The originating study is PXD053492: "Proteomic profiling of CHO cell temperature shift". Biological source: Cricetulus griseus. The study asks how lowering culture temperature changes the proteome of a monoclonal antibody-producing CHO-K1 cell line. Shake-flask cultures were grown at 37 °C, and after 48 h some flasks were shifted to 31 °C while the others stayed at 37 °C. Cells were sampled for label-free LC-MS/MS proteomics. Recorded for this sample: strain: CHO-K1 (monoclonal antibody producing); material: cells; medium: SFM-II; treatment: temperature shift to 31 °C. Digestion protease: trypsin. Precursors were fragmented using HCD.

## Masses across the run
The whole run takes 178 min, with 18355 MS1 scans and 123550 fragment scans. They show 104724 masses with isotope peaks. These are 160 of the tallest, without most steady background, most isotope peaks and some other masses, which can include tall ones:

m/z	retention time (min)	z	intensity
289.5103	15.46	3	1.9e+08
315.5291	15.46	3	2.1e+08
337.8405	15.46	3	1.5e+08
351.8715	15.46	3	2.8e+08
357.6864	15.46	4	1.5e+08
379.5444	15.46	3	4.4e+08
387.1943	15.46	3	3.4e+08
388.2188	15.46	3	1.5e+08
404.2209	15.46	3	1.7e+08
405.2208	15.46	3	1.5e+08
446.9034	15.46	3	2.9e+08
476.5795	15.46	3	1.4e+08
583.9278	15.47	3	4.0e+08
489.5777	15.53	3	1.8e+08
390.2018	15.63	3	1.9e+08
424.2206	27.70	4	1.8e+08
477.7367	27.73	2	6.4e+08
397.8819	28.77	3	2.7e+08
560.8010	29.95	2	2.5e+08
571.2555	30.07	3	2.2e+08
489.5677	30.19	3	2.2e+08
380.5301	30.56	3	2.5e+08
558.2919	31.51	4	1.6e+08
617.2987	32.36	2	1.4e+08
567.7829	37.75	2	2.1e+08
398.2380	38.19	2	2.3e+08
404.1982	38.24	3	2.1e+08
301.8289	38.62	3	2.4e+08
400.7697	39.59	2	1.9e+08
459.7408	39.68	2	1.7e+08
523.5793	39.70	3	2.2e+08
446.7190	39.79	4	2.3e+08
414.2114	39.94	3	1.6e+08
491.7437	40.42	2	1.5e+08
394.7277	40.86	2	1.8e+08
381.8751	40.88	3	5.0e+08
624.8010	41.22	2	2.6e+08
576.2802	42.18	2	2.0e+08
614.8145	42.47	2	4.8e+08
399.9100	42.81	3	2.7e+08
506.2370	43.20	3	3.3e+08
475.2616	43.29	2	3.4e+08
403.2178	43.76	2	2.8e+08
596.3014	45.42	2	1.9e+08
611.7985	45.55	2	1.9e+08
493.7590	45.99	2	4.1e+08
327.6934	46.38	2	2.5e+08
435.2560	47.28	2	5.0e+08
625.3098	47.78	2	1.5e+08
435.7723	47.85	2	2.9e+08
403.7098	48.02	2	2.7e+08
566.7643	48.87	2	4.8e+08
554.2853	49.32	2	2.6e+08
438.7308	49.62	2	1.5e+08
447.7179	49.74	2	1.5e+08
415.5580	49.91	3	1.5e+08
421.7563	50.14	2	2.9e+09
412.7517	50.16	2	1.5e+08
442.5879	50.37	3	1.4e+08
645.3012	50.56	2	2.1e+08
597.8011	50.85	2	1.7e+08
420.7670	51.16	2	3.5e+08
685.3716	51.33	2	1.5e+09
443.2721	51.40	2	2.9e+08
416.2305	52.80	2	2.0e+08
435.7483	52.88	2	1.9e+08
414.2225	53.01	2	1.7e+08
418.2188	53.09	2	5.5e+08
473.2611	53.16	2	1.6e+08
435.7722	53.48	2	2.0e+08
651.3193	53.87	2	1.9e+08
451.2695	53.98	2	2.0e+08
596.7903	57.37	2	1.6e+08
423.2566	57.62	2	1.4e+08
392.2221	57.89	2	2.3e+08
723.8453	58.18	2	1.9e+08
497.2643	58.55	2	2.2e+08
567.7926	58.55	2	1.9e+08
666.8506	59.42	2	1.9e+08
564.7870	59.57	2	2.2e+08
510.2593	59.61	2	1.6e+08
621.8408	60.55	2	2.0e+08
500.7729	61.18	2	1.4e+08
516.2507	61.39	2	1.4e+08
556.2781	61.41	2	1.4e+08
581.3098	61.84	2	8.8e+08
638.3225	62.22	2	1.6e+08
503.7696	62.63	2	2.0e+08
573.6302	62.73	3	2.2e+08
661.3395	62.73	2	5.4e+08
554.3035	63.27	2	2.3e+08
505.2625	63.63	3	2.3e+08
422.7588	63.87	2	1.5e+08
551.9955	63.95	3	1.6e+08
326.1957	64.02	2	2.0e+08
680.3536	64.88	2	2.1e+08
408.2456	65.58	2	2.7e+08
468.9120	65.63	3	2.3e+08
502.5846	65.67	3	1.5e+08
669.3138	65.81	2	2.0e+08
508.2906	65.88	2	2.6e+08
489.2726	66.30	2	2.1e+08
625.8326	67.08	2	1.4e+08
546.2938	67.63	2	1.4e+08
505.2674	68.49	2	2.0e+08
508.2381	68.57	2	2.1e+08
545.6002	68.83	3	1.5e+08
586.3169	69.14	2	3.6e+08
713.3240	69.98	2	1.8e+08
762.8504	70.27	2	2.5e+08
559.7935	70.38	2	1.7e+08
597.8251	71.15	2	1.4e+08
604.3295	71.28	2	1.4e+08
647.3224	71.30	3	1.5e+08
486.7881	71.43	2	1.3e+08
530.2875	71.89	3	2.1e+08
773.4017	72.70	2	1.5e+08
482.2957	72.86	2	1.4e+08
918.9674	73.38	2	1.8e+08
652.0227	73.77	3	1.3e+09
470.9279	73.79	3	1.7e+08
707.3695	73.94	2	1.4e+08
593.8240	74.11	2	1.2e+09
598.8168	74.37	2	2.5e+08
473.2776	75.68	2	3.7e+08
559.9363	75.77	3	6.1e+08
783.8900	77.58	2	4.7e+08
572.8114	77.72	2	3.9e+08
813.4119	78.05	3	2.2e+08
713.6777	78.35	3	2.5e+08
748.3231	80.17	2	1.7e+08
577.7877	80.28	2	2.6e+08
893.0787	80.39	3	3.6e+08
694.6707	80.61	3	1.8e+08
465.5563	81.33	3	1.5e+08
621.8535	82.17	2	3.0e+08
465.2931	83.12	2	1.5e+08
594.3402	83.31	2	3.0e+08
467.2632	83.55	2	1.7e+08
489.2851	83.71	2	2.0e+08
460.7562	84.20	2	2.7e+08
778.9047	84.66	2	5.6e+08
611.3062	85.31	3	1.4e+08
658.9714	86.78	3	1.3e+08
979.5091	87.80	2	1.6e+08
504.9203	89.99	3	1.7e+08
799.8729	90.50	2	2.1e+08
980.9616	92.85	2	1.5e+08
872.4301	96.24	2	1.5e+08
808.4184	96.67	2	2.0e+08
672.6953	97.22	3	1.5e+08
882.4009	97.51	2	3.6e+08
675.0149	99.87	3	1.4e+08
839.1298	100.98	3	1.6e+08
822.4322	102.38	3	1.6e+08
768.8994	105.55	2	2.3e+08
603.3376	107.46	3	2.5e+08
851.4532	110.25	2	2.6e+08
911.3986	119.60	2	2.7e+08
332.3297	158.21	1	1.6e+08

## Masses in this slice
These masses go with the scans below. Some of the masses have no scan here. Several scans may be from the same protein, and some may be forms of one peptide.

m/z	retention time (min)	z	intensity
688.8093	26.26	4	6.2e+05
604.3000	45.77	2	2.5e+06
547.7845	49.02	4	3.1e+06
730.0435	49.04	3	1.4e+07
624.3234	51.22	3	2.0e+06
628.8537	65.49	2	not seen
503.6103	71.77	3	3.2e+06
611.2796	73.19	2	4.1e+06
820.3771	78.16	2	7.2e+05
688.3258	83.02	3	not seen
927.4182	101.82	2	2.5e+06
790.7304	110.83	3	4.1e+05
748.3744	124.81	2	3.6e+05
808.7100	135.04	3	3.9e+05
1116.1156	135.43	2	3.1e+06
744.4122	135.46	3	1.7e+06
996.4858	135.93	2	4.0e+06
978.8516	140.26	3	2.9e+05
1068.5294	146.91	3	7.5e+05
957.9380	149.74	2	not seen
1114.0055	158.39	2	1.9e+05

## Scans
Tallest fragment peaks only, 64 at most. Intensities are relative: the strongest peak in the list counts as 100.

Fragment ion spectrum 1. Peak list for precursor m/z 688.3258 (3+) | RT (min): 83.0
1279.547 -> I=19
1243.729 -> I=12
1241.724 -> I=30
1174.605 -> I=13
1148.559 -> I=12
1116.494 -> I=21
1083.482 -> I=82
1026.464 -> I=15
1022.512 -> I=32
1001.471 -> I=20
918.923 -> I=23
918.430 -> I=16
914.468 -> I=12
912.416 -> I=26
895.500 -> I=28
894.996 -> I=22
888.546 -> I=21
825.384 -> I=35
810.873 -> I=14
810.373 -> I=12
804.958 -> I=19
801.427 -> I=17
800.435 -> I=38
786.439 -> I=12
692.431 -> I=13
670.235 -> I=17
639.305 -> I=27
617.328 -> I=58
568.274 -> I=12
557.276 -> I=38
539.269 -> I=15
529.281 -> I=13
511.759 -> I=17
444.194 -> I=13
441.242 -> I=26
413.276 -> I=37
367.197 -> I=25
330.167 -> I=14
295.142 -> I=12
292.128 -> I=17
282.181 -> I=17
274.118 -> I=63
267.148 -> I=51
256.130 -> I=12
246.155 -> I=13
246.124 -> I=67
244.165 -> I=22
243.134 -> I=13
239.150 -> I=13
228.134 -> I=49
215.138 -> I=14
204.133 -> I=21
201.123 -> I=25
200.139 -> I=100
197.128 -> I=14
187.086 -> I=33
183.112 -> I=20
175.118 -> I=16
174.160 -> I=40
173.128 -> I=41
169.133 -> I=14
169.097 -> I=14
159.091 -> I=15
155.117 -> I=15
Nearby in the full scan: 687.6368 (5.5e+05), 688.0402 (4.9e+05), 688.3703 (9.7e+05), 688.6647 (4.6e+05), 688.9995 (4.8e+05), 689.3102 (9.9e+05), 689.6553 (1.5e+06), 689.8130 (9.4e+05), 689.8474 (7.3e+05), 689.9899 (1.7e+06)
ID: NLGGTLDLYDTDEHFQPK, 90%
Interpreted peaks: a2 200.14; b2 228.13; y2 244.17; b3-18 267.15; y13^2+ 810.87; y16^2+ 918.43; y16^2+ M+1 918.92; y8 1001.47; y9 1116.49; y10 1279.55

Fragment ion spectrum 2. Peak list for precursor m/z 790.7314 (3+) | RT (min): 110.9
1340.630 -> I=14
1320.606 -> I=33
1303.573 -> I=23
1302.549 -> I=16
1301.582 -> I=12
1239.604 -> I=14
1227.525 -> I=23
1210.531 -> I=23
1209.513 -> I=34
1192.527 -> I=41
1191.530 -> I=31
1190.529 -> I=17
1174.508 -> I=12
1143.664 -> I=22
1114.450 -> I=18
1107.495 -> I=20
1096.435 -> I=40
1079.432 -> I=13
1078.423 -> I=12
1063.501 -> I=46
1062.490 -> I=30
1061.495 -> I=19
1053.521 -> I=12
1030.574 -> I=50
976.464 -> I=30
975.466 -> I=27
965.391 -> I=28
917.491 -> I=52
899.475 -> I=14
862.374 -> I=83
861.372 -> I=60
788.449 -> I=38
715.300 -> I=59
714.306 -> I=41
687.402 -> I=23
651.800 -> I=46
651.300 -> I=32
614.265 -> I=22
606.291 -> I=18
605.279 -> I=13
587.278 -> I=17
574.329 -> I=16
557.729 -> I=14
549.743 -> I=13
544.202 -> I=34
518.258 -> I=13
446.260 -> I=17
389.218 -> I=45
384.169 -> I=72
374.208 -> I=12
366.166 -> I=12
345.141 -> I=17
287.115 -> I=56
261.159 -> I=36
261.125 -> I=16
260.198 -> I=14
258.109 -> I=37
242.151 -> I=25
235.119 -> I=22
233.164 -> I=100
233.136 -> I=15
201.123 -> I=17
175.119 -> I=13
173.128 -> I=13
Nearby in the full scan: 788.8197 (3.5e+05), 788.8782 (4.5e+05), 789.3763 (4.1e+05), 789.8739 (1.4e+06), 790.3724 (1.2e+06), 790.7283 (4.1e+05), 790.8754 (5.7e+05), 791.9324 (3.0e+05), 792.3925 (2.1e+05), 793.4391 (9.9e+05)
ID: EPTTDHTNSMLLLETLQGELK, 90%
Interpreted peaks: y2 260.20; y4 446.26; b10^2+ 557.73; y5 574.33; b11^2+ 614.27; y6 687.40; y7 788.45; y8-18 899.48; y8 917.49; b9-18 965.39; y9 1030.57; b10-18 1096.44; b10 1114.45; y10 1143.66; b11-18 1209.51; b11 1227.53; b12 1340.63

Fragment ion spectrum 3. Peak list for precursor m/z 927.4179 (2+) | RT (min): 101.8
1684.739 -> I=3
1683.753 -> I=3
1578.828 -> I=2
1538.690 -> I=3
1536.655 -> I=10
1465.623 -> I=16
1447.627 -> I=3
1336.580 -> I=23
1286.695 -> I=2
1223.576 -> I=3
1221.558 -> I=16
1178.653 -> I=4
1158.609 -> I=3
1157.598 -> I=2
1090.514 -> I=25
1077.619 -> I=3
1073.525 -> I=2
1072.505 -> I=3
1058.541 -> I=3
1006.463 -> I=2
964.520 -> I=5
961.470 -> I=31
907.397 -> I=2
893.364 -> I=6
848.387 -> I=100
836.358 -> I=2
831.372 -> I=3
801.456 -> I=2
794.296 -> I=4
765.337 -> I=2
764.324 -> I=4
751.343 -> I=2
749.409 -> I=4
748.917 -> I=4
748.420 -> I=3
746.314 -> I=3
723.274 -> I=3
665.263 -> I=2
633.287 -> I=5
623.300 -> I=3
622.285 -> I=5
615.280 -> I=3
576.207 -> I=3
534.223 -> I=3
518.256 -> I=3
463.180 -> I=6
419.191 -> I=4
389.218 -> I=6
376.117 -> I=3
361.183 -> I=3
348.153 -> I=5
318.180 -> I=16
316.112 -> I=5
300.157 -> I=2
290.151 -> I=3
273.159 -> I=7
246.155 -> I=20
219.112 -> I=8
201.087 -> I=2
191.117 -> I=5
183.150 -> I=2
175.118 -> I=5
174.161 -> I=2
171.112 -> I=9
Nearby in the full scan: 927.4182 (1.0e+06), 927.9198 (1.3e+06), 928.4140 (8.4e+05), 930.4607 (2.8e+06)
ID: VAFAEDMELPENFDAR, 99%
Interpreted peaks: b2 171.11; y1 175.12; int(AF-28) 191.12; int(AE) 201.09; int(AF) 219.11; y2 246.16; int(AFA) 290.15; int(AED) 316.11; b3 318.18; int(FAE) 348.15; y3 361.18; int(EDM) 376.12; b4 389.22; int(AFAE) 419.19; int(FAED) 463.18; b5 518.26; b6-18 615.28; y5 622.29; b6 633.29; b7-18 746.31; y6 751.34; b7 764.32; y7-17 831.37; y7 848.39; b8 893.36; y8 961.47; b9 1006.46; y9-18 1072.51; y9 1090.51; y10 1221.56; y11 1336.58; y12-18 1447.63; y12 1465.62; y13 1536.66; y14 1683.75

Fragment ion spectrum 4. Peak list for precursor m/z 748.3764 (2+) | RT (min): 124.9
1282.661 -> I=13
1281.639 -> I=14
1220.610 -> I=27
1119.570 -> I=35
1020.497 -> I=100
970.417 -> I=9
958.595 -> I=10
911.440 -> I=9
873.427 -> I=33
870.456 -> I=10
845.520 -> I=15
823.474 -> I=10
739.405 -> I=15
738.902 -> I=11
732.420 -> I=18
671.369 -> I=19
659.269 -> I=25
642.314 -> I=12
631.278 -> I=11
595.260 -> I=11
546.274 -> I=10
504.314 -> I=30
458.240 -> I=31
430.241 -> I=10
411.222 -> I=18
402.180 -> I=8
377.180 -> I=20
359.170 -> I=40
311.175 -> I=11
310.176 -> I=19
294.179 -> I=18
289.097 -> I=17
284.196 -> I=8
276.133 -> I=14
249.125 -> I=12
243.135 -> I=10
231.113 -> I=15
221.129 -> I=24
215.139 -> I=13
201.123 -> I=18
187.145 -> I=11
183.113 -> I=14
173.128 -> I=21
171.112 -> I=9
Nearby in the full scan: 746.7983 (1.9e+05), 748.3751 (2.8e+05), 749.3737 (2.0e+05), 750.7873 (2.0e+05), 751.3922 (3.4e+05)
ID: GAFTVFSDFLTYK, 99%
Interpreted peaks: int(TV-28) 173.13; int(TV-18) 183.11; int(LT-28) 187.15; int(TV) 201.12; int(LT) 215.14; b3 276.13; y2 310.18; b4-18 359.17; b4 377.18; y3 411.22; b5-18 458.24; y5 671.37; y7 873.43; y8 1020.50; y9 1119.57; y10 1220.61

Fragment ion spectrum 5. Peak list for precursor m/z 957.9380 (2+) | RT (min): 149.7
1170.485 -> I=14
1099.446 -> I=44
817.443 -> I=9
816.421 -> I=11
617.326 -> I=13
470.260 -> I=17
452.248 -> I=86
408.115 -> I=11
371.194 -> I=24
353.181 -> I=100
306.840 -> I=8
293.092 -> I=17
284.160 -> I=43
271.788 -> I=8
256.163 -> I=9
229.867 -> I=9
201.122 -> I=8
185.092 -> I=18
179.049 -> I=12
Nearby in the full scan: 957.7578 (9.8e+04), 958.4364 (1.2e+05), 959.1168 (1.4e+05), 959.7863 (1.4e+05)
ID: no confident match

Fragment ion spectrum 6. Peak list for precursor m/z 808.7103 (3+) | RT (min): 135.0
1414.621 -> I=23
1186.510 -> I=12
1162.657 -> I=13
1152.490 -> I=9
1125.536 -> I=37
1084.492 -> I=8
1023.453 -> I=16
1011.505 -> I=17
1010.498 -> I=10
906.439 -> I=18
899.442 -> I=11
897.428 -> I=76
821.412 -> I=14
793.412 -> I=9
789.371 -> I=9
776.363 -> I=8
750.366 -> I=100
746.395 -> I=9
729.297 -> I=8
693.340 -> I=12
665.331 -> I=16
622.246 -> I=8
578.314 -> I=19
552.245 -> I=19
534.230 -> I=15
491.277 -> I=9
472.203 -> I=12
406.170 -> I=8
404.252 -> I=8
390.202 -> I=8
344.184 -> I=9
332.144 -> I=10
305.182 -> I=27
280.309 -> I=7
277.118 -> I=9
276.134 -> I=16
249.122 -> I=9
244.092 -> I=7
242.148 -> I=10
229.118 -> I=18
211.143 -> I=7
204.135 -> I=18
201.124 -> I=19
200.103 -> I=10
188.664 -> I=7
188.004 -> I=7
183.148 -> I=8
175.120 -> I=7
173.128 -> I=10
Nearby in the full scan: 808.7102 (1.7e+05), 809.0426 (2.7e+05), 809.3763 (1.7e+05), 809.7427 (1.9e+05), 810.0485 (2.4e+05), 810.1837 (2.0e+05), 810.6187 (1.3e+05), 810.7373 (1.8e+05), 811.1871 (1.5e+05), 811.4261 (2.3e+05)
ID: EFFQIQDDYLDLFGDSSVTGK, 99%
Interpreted peaks: int(VT-28) 173.13; int(VT) 201.12; y2 204.14; int(LD) 229.12; int(QI) 242.15; int(QD) 244.09; a2 249.12; int(FQ) 276.13; b2 277.12; y3 305.18; y4 404.25; b3-18 406.17; int(IQDD) 472.20; y5 491.28; b4-18 534.23; b4 552.25; y6 578.31; b5 665.33; y7 693.34; y8 750.37; b6-17 776.36; y9 897.43; y10 1010.50; b8 1023.45; y11 1125.54; b9 1186.51; b11 1414.62

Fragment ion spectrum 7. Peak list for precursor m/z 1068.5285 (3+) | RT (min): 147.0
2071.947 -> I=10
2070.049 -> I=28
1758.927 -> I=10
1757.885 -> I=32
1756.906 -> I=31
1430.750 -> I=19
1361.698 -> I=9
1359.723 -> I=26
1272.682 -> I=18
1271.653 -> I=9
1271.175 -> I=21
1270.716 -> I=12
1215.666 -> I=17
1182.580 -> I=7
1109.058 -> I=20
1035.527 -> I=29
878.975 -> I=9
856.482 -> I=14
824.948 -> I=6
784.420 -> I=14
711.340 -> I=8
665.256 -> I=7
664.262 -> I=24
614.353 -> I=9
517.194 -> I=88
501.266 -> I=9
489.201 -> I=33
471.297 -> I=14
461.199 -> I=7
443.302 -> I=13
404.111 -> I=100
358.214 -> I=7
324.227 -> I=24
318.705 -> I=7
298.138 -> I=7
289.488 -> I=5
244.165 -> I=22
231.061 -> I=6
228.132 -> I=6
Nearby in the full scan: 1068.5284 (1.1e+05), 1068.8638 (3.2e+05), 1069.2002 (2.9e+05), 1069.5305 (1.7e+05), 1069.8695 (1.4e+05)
ID: (ac)-MDDLFPIIFPSEPTQASGPYVEIIEQPK, 99%
Interpreted peaks: int(DD) 231.06; y2 244.17; int(PII) 324.23; int(LFP) 358.21; b3 404.11; int(FPSE) 461.20; int(LFPI) 471.30; a4 489.20; y4 501.27; b4 517.19; y5 614.35; b5 664.26; y7 856.48; y16^2+ 878.98; y19^2+ 1035.53; y20^2+ 1109.06; y10 1215.67; y11 1272.68; y12 1359.72; y13 1430.75; y16 1756.91; y19 2070.05

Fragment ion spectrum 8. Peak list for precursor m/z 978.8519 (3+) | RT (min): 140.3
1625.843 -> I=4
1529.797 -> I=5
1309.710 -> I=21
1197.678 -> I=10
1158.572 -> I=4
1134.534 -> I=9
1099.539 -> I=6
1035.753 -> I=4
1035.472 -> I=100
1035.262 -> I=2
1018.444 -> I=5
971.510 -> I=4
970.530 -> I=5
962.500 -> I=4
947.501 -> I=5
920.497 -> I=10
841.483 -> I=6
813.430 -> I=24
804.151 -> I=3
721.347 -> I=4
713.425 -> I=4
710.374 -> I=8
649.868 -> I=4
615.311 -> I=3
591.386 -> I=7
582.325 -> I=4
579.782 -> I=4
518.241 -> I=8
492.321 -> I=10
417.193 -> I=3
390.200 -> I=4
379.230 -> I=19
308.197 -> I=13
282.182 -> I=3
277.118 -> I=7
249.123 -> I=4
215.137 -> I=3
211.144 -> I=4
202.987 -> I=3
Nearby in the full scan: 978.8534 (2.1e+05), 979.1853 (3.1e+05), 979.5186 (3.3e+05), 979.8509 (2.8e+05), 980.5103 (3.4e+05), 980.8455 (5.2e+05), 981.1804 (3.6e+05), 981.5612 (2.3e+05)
ID: EFLPILQEEPLPPLALVPFTEEEQR, 90%
Interpreted peaks: int(LP) 211.14; a2 249.12; b2 277.12; int(PLA) 282.18; int(PLP) 308.20; b3 390.20; int(PPLAL) 492.32; y8^2+ 518.24; b5-18 582.33; int(PPLALV) 591.39; y10-18^2+ 615.31; int(PILQEE) 710.37; b6 713.43; y14^2+ 813.43; b7 841.48; b8 970.53; y8-17 1018.44; y8 1035.47; y9 1134.53; b11 1309.71; y14 1625.84

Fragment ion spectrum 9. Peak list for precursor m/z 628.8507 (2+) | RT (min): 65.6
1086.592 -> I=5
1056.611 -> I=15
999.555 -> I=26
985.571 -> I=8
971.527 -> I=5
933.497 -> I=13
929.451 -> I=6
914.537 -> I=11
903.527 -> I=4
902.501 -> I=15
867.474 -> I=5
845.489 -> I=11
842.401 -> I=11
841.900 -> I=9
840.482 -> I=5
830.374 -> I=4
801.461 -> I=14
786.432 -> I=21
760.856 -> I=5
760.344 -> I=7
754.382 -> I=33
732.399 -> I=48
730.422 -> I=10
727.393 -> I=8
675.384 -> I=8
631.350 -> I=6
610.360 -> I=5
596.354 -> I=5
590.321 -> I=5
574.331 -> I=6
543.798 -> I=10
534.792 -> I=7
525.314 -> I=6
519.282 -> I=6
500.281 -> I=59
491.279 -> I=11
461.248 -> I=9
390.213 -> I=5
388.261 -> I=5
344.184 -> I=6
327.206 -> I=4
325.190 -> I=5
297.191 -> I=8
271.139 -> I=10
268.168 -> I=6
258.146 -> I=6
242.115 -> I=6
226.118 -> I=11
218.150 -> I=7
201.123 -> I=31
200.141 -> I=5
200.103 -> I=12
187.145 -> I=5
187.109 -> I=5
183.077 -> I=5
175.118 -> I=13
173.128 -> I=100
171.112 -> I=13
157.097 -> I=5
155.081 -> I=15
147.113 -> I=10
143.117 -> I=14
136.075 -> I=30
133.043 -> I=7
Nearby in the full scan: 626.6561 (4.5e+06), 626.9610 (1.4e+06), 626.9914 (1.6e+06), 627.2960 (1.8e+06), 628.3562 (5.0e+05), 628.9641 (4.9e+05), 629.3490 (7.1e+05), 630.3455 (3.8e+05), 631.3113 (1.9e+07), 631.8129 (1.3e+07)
ID: GLSPGIGTLASQR, 99%
Interpreted peaks: a2 143.12; b2 171.11; y1 175.12; int(SPG) 242.12; b3 258.15; int(PGIG) 325.19; y3 390.21; y4 461.25; y10-18^2+ 491.28; y10^2+ 500.28; y11-18^2+ 534.79; y11^2+ 543.80; y5 574.33; y6 675.38; y7 732.40; y8 845.49; y9 902.50; y10 999.56; y11 1086.59

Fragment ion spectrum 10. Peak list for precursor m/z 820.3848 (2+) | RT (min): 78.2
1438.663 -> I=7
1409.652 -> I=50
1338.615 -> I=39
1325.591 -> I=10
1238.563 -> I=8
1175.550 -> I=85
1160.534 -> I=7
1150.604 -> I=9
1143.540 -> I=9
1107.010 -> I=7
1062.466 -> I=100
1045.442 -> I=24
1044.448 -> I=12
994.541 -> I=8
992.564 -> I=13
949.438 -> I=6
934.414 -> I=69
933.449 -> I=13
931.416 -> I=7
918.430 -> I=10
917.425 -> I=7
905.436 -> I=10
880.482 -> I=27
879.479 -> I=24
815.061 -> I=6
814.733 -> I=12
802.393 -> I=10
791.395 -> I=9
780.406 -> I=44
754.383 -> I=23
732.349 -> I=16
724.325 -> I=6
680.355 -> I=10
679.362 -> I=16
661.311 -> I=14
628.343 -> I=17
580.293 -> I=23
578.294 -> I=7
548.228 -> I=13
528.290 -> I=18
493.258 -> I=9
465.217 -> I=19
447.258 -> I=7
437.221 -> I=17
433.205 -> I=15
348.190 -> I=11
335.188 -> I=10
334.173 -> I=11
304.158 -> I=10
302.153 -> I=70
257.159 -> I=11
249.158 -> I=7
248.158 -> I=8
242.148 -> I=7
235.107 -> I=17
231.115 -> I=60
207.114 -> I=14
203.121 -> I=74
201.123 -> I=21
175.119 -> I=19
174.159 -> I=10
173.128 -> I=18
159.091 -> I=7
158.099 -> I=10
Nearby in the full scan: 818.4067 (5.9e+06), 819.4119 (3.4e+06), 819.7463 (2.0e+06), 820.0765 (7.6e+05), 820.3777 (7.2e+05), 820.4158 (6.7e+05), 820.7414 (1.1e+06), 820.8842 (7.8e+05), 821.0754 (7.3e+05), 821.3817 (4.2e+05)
ID: MVAYLQDSALDEER, 99%
Interpreted peaks: y1 175.12; a2 203.12; int(AY-28) 207.11; b2 231.12; int(AY) 235.11; int(LQ) 242.15; b3 302.15; y2 304.16; int(VAY) 334.17; int(AYL) 348.19; y3 433.21; a4 437.22; int(VAYL) 447.26; b4 465.22; y4 548.23; b5 578.29; y5 661.31; y6 732.35; y8 934.41; y9-18 1044.45; y9-17 1045.44; y9 1062.47; y10 1175.55; y11 1338.62; y12 1409.65

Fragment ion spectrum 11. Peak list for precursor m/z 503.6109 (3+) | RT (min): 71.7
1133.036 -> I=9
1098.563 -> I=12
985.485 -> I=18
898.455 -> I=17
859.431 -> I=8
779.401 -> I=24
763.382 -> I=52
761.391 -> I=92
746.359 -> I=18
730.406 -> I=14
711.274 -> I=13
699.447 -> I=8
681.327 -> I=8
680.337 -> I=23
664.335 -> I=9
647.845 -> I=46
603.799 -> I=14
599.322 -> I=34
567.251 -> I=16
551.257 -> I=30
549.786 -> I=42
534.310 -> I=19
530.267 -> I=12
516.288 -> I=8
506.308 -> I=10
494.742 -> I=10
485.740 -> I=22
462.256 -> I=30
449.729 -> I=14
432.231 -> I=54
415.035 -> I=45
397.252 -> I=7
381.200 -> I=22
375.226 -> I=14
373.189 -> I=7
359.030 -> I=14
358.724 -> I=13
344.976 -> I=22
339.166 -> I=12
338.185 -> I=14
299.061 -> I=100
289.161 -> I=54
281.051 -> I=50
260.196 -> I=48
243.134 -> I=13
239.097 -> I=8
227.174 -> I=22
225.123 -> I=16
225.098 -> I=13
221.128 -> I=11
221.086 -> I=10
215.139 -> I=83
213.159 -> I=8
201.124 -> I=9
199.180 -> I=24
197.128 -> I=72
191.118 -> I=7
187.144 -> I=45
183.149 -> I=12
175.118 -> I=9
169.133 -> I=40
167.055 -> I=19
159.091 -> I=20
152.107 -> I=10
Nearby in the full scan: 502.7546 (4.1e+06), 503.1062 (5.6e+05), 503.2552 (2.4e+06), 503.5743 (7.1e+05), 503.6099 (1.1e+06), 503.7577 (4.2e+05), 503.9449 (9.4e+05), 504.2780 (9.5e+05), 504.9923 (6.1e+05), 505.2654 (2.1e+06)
ID: LTPVLSHPIFDNR, 99%
Interpreted peaks: y1 175.12; a2 187.14; b2-18 197.13; b2 215.14; y2 289.16; y6^2+ 381.20; y11^3+ 432.23; y7^2+ 449.73; y9^2+ 549.79; y4 551.26; y10^2+ 599.32; y11^2+ 647.85; y5 664.34; y6 761.39; y7 898.46; y8 985.49; y9 1098.56

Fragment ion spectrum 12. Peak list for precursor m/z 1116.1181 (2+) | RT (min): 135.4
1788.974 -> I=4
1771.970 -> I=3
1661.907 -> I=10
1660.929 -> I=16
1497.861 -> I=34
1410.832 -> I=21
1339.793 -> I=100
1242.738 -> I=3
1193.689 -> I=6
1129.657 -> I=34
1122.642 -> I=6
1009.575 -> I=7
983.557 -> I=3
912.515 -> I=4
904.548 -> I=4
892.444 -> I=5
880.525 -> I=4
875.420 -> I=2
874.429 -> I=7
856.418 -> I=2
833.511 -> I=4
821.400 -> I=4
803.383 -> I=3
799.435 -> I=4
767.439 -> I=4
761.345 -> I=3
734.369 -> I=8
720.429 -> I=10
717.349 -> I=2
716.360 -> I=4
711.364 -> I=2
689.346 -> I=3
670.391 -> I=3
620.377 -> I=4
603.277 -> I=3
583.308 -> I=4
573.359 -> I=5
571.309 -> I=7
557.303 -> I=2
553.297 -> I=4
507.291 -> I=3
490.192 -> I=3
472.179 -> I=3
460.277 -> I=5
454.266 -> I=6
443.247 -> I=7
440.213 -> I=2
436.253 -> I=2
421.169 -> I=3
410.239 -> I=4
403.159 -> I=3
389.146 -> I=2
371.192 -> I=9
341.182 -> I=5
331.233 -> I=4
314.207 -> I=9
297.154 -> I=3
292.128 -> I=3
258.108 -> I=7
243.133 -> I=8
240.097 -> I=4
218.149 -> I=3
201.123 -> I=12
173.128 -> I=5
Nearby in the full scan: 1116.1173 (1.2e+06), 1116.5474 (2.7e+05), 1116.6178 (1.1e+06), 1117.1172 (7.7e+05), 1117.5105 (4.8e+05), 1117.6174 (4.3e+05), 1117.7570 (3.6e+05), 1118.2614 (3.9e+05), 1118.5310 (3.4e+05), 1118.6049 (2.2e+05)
ID: SLIEQYSAPLPQAIFLELAK, 99%
Interpreted peaks: a2 173.13; b2 201.12; y2 218.15; int(EQ-18) 240.10; int(IE) 243.13; int(EQ) 258.11; int(QY) 292.13; int(PQA) 297.15; b3 314.21; y3 331.23; int(IEQ) 371.19; int(EQY-18) 403.16; int(LPQA) 410.24; int(EQY) 421.17; int(PLPQ) 436.25; b4 443.25; y4 460.28; int(PLPQA) 507.29; b5-18 553.30; int(PQAIF) 557.30; b5 571.31; y5 573.36; int(PLPQAI) 620.38; int(PQAIFL) 670.39; b6-18 716.36; b6-17 717.35; y6 720.43; b6 734.37; b7-18 803.38; b7 821.40; y7 833.51; b8-18 874.43; b8-17 875.42; b8 892.44; y8 904.55; y10 1129.66; y11 1242.74; y12 1339.79; y13 1410.83; y14 1497.86; y15 1660.93; b16 1771.97; y16 1788.97

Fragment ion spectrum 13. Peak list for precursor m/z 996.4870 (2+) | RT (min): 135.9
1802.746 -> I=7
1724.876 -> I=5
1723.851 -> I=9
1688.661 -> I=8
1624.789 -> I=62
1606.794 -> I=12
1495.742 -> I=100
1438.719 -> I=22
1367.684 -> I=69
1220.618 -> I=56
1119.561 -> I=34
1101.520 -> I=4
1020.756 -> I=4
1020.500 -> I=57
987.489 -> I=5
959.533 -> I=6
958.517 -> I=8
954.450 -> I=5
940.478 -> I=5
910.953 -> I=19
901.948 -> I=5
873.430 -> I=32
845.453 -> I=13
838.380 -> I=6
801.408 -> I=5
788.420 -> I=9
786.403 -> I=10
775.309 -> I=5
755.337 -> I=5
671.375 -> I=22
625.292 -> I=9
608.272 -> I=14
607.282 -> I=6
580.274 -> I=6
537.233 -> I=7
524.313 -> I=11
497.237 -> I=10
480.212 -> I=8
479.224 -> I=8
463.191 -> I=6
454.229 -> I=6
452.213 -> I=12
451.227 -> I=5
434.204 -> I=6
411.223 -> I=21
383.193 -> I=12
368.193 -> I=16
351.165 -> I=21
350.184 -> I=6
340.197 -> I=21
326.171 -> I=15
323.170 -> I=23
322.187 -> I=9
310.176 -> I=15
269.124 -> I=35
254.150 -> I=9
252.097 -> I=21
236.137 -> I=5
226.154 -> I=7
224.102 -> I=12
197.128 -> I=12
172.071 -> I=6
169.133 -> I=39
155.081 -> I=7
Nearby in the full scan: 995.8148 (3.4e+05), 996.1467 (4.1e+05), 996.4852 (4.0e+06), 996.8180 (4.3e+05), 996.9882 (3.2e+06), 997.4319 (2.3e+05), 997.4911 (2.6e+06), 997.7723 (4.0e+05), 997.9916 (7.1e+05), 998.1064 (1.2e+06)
Against scan 4, the neutral mass is about 496.22 Da heavier. Recurring here: that scan's y2, y3, y5, y7, y8 and y10.
ID: NGPVEGAFTVFSDFLTYK, 99%
Interpreted peaks: int(GP) 155.08; int(PV-28) 169.13; b2 172.07; int(PV) 197.13; b3-17 252.10; int(GPV) 254.15; b3 269.12; y2 310.18; int(PVE) 326.17; a4 340.20; b4-18 350.18; b4-17 351.17; b4 368.19; int(GPVE) 383.19; y3 411.22; int(PVEGA) 454.23; b5-18 479.22; b5-17 480.21; b5 497.24; y4 524.31; b6-17 537.23; b7-18 607.28; b7-17 608.27; b7 625.29; y5 671.38; b8-17 755.34; y6 786.40; y7 873.43; y16-18^2+ 901.95; y16^2+ 910.95; prec-18^2+ 987.49; y8 1020.50; y10 1220.62; y11 1367.68; y12 1438.72; y13 1495.74; y14 1624.79; y15 1723.85

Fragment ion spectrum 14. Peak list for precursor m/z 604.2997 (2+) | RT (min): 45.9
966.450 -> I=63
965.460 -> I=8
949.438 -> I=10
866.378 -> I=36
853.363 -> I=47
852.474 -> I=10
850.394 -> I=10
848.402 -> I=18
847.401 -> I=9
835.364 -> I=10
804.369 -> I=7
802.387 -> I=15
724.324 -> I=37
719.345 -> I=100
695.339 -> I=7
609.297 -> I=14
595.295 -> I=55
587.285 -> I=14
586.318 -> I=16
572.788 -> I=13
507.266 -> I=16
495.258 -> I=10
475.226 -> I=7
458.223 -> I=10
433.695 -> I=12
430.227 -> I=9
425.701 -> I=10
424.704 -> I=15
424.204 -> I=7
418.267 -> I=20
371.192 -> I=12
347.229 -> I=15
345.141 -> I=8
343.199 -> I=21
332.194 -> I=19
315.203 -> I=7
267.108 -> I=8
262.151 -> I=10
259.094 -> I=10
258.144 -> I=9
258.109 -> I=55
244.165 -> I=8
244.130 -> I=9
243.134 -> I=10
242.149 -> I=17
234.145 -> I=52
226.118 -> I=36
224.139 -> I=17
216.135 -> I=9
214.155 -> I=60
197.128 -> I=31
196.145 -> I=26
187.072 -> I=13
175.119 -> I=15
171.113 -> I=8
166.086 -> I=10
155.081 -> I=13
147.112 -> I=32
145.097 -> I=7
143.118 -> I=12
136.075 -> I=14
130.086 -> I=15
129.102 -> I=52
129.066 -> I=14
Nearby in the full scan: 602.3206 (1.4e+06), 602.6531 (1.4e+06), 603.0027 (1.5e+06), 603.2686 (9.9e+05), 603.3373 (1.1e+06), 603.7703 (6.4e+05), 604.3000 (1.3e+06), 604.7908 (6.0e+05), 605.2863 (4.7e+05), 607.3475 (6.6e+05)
ID: QILEDNYGQK, 99%
Interpreted peaks: y1-18 129.10; y1-17 130.09; immonium Y 136.08; y1 147.11; a2 214.16; b2-18 224.14; b2 242.15; y2-17 258.14; y3 332.19; y4 495.26; prec-18^2+ 595.30; y5 609.30; b6-18 695.34; y6 724.32; y7-18 835.36; y7 853.36; y8 966.45
Likely interfering peptide: ATAVM(ox)PDGQFR (2+, m/z 604.79): y1 175.12; b3 244.13; b4 343.20; y4 507.27; b6 587.29; y6 719.35; y7 866.38

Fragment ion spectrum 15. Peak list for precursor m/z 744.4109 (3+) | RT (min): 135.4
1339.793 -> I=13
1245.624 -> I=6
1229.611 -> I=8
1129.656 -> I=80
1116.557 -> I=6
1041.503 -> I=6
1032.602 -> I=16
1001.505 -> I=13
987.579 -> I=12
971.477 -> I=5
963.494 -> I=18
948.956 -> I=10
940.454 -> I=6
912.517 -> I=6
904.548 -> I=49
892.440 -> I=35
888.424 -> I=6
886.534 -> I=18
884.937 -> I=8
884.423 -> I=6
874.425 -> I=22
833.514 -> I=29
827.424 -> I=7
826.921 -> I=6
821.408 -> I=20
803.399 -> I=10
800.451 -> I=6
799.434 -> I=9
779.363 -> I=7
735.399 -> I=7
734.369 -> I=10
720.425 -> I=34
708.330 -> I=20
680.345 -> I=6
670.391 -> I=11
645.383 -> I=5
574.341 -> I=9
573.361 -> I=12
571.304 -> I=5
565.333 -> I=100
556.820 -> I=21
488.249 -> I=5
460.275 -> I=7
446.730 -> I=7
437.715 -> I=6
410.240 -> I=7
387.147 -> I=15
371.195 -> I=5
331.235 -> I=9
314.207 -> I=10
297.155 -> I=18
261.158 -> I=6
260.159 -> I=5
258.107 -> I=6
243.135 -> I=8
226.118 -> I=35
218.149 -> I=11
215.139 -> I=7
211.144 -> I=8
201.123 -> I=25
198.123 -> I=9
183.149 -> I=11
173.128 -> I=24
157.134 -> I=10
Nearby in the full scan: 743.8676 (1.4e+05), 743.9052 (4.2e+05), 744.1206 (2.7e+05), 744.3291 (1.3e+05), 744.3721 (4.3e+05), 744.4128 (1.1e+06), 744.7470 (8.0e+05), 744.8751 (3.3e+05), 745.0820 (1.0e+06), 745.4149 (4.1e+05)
Same neutral mass as scan 12, in a different charge state and at about the same time. Shared peaks include scan 12's y3, y4, y5, y6, y7, y8, y10 and y12.
ID: SLIEQYSAPLPQAIFLELAK, 99%
Interpreted peaks: a2 173.13; int(PL-28) 183.15; int(PQ-28) 198.12; b2 201.12; int(PL) 211.14; int(IE-28) 215.14; y2 218.15; int(PQ) 226.12; int(IE) 243.14; int(EQ) 258.11; int(IF) 261.16; int(PQA) 297.16; b3 314.21; y3 331.24; int(LPQA) 410.24; y4 460.28; y10-17^2+ 556.82; y10^2+ 565.33; b5 571.30; y5 573.36; int(PQAIFL) 670.39; y6 720.43; b6 734.37; b7-18 803.40; b7 821.41; y7 833.51; b8-18 874.43; y8-18 886.53; b8 892.44; y8 904.55; b9-18 971.48; y9 1032.60; y10 1129.66; y12 1339.79

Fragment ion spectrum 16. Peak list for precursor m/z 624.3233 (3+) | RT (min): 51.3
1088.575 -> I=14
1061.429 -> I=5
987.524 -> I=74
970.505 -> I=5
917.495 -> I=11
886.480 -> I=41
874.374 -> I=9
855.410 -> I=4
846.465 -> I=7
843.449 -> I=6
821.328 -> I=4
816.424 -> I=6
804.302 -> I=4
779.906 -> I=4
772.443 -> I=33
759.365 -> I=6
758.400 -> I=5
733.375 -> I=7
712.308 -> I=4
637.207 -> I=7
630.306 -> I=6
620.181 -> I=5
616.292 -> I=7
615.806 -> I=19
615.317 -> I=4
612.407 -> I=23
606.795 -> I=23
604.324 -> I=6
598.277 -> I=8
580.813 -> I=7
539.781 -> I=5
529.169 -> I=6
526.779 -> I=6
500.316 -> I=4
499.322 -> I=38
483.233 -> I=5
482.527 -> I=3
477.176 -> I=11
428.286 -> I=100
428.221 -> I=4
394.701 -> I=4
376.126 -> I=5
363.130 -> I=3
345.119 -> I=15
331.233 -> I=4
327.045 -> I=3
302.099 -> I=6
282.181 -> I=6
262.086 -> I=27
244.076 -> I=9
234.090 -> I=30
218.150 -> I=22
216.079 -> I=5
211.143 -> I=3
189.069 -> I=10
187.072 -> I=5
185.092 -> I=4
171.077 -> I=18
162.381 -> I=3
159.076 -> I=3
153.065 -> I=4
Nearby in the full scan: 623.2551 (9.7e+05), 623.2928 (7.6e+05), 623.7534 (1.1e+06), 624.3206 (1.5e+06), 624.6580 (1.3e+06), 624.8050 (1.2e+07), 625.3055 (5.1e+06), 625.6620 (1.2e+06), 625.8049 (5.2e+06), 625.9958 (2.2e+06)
ID: ANQSRPNSVALETLGGEK, 90%
Interpreted peaks: y7 733.38; y16^2+ 843.45; y8 846.47; b8 855.41; y9 917.50

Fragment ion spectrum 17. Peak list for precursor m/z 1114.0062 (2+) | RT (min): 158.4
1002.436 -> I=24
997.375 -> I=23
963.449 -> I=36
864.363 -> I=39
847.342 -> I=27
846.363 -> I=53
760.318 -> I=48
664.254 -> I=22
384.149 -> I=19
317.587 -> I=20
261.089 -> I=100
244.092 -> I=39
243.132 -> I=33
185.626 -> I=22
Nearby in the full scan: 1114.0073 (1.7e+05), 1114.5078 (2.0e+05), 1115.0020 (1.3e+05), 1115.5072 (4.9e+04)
ID: DQASDFTVVLEEMEQLLEM, 60%
Interpreted peaks: int(LE) 243.13; b2 244.09; y2-18 261.09; b4-18 384.15; b6 664.25; b8-18 846.36; b8-17 847.34; b8 864.36; b9 963.45

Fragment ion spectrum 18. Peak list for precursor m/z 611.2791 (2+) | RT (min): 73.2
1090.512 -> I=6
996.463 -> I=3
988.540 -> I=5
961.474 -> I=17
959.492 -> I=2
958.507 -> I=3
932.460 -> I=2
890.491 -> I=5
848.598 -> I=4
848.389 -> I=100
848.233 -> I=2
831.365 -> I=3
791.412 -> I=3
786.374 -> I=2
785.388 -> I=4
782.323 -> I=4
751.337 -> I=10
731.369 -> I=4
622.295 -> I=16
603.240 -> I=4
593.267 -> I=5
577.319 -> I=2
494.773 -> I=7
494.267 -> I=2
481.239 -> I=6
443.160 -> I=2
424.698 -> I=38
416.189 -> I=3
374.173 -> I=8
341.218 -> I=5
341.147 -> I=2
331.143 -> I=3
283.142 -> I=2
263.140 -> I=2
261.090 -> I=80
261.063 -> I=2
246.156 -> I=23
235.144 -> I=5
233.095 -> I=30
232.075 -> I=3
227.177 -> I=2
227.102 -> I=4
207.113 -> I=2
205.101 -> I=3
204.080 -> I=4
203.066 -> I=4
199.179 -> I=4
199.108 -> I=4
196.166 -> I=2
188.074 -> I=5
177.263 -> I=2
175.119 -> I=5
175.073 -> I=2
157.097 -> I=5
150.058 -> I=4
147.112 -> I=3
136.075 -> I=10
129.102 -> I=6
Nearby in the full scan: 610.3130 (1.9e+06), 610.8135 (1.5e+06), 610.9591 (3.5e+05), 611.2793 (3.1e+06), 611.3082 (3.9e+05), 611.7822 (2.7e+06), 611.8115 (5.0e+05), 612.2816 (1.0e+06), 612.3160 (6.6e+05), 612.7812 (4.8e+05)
Relative to scan 3, this peptide measures about 632.28 Da lighter. Shared peaks include that scan's y1, y2, y5, y6, y7, y8 and y9. Shifted by that mass: scan 3's b8 to 261.09 (b2 here).
ID: MELPENFDAR, 99%
Interpreted peaks: y1 175.12; int(PE-28) 199.11; int(PE) 227.10; a2 233.10; y2 246.16; b2 261.09; int(PEN) 341.15; b3 374.17; y7-17^2+ 416.19; y7^2+ 424.70; y8^2+ 481.24; int(PENFD) 603.24; y5 622.30; y6 751.34; y7-17 831.37; y7 848.39; y8 961.47; y9 1090.51

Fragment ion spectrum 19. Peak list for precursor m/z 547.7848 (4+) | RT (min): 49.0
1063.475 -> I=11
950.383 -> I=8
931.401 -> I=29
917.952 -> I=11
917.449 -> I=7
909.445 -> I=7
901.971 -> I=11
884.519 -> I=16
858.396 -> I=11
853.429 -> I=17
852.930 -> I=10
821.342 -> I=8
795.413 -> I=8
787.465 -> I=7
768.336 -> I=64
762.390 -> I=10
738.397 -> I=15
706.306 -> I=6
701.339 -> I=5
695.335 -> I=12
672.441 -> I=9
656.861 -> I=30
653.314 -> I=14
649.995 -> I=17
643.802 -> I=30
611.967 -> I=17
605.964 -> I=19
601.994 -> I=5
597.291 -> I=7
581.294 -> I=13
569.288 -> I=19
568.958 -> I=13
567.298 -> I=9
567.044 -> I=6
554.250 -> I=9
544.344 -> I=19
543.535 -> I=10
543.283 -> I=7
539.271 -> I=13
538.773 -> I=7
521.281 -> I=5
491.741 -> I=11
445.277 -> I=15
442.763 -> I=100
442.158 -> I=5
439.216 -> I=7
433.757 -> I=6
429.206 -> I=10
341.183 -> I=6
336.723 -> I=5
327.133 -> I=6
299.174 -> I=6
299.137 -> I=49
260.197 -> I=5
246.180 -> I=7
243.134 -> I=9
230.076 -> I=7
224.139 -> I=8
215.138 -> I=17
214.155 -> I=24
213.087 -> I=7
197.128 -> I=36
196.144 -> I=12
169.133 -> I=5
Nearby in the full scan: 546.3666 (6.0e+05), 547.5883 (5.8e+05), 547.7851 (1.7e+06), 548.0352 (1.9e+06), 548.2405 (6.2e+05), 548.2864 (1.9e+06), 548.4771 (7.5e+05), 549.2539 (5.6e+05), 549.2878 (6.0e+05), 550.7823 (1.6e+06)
ID: QILEDNYGQKDPDKVAQVK, 99%
Interpreted peaks: int(DP) 213.09; a2 214.16; int(LE-28) 215.14; b2-18 224.14; int(DN) 230.08; int(LE) 243.13; y2 246.18; y6^2+ 336.72; int(KDP) 341.18; int(GQKD) 429.21; y8-18^2+ 433.76; y8^2+ 442.76; y4 445.28; prec-18^4+ 543.28; prec-17^4+ 543.54; y5 544.34; y15^3+ 568.96; y15^3+ M+1 569.29; b5-18 581.29; y16^3+ 611.97; b11-18^2+ 643.80; y12^2+ 656.86; y6 672.44; b6-18 695.34; b12^2+ 701.34; y13^2+ 738.40; y7 787.47; y14^2+ 795.41; y15^2+ 852.93; y15^2+ M+1 853.43; b7-18 858.40; y8 884.52; y16^2+ 917.45; y16^2+ M+1 917.95

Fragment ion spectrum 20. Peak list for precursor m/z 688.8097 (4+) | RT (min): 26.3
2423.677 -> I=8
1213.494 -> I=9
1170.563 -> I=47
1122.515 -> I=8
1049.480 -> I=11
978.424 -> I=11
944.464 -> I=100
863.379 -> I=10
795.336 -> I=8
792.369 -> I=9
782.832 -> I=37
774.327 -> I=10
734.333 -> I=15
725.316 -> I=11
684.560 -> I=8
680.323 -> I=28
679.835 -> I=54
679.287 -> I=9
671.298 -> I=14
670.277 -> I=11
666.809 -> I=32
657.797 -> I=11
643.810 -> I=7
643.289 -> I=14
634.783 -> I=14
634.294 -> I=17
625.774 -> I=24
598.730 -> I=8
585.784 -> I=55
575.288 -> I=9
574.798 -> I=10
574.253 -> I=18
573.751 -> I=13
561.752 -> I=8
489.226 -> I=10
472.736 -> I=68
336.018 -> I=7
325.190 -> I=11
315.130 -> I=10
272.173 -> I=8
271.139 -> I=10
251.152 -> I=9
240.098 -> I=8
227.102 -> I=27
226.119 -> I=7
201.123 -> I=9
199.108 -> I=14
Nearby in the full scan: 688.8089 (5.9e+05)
ID: QAAVGSHSQESGEQADPEPQEDEAKK, 60%
Interpreted peaks: int(PE-28) 199.11; int(PQ) 226.12; int(PE) 227.10; b3 271.14; int(GEQ) 315.13; y8^2+ 472.74; b10-18^2+ 489.23; y10^2+ 585.78; b13-18^2+ 625.77; b7-17 634.29; b13^2+ 634.78; y11^2+ 643.29; prec-17^4+ 684.56; b15-18^2+ 725.32; b16-18^2+ 782.83; y8 944.46; b10-17 978.42; y10 1170.56

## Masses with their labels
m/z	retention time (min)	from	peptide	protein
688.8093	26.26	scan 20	QAAVGSHSQESGEQADPEPQEDEAKK (uncertain)	Prolyl 3-hydroxylase OGFOD1 (A0A061IFR3), if the peptide is right
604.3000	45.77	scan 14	QILEDNYGQK	Fdps
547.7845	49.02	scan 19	QILEDNYGQKDPDKVAQVK	Fdps
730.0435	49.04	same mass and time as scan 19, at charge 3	QILEDNYGQKDPDKVAQVK	Fdps
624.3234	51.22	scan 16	ANQSRPNSVALETLGGEK	Stk10
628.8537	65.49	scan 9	GLSPGIGTLASQR	Knstrn
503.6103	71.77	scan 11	LTPVLSHPIFDNR	Rela
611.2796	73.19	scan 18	MELPENFDAR	Ctsb
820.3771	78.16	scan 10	MVAYLQDSALDEER	Gigyf2
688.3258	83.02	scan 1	NLGGTLDLYDTDEHFQPK	Prolyl 3-hydroxylase OGFOD1 (A0A061IFR3)
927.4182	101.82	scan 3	VAFAEDMELPENFDAR	Ctsb
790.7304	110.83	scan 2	EPTTDHTNSMLLLETLQGELK	Knstrn
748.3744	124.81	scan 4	GAFTVFSDFLTYK	Ctsb
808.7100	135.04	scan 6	EFFQIQDDYLDLFGDSSVTGK	Fdps
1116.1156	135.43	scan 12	SLIEQYSAPLPQAIFLELAK	Fdps
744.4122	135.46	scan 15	SLIEQYSAPLPQAIFLELAK	Fdps
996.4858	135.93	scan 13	NGPVEGAFTVFSDFLTYK	Ctsb
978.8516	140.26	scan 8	EFLPILQEEPLPPLALVPFTEEEQR	Gigyf2
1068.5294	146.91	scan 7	(ac)-MDDLFPIIFPSEPTQASGPYVEIIEQPK	Rela
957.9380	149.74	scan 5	no label	-
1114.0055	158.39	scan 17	DQASDFTVVLEEMEQLLEM (uncertain)	Knstrn, if the peptide is right

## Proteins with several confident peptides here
- Scans 2 and 9: 2 peptides of Small kinetochore-associated protein (Knstrn, A0A9J7G673). These scans cover residues 222-255 of its 312 residues. Scan 17 may belong here too.
- Scans 3, 4, 13 and 18: 4 peptides of Cathepsin B (Ctsb, G3H0L9). These scans cover residues 72-87 and 246-263 of its 339 residues.
- Scans 6, 12, 14, 15 and 19: 4 peptides of Farnesyl pyrophosphate synthase (Fdps, A0A9J7HAE3). These scans cover residues 304-324, 351-369 and 394-413 of its 420 residues.
- Scans 7 and 11: 2 peptides of Transcription factor p65 isoform X4 (Rela, A0A9J7JLM4). These scans cover residues 1-28 and 182-194 of its 552 residues.
- Scans 8 and 10: 2 peptides of GRB10-interacting GYF protein 2 isoform X1 (Gigyf2, G3I9L4). These scans cover residues 66-90 and 499-512 of its 1298 residues.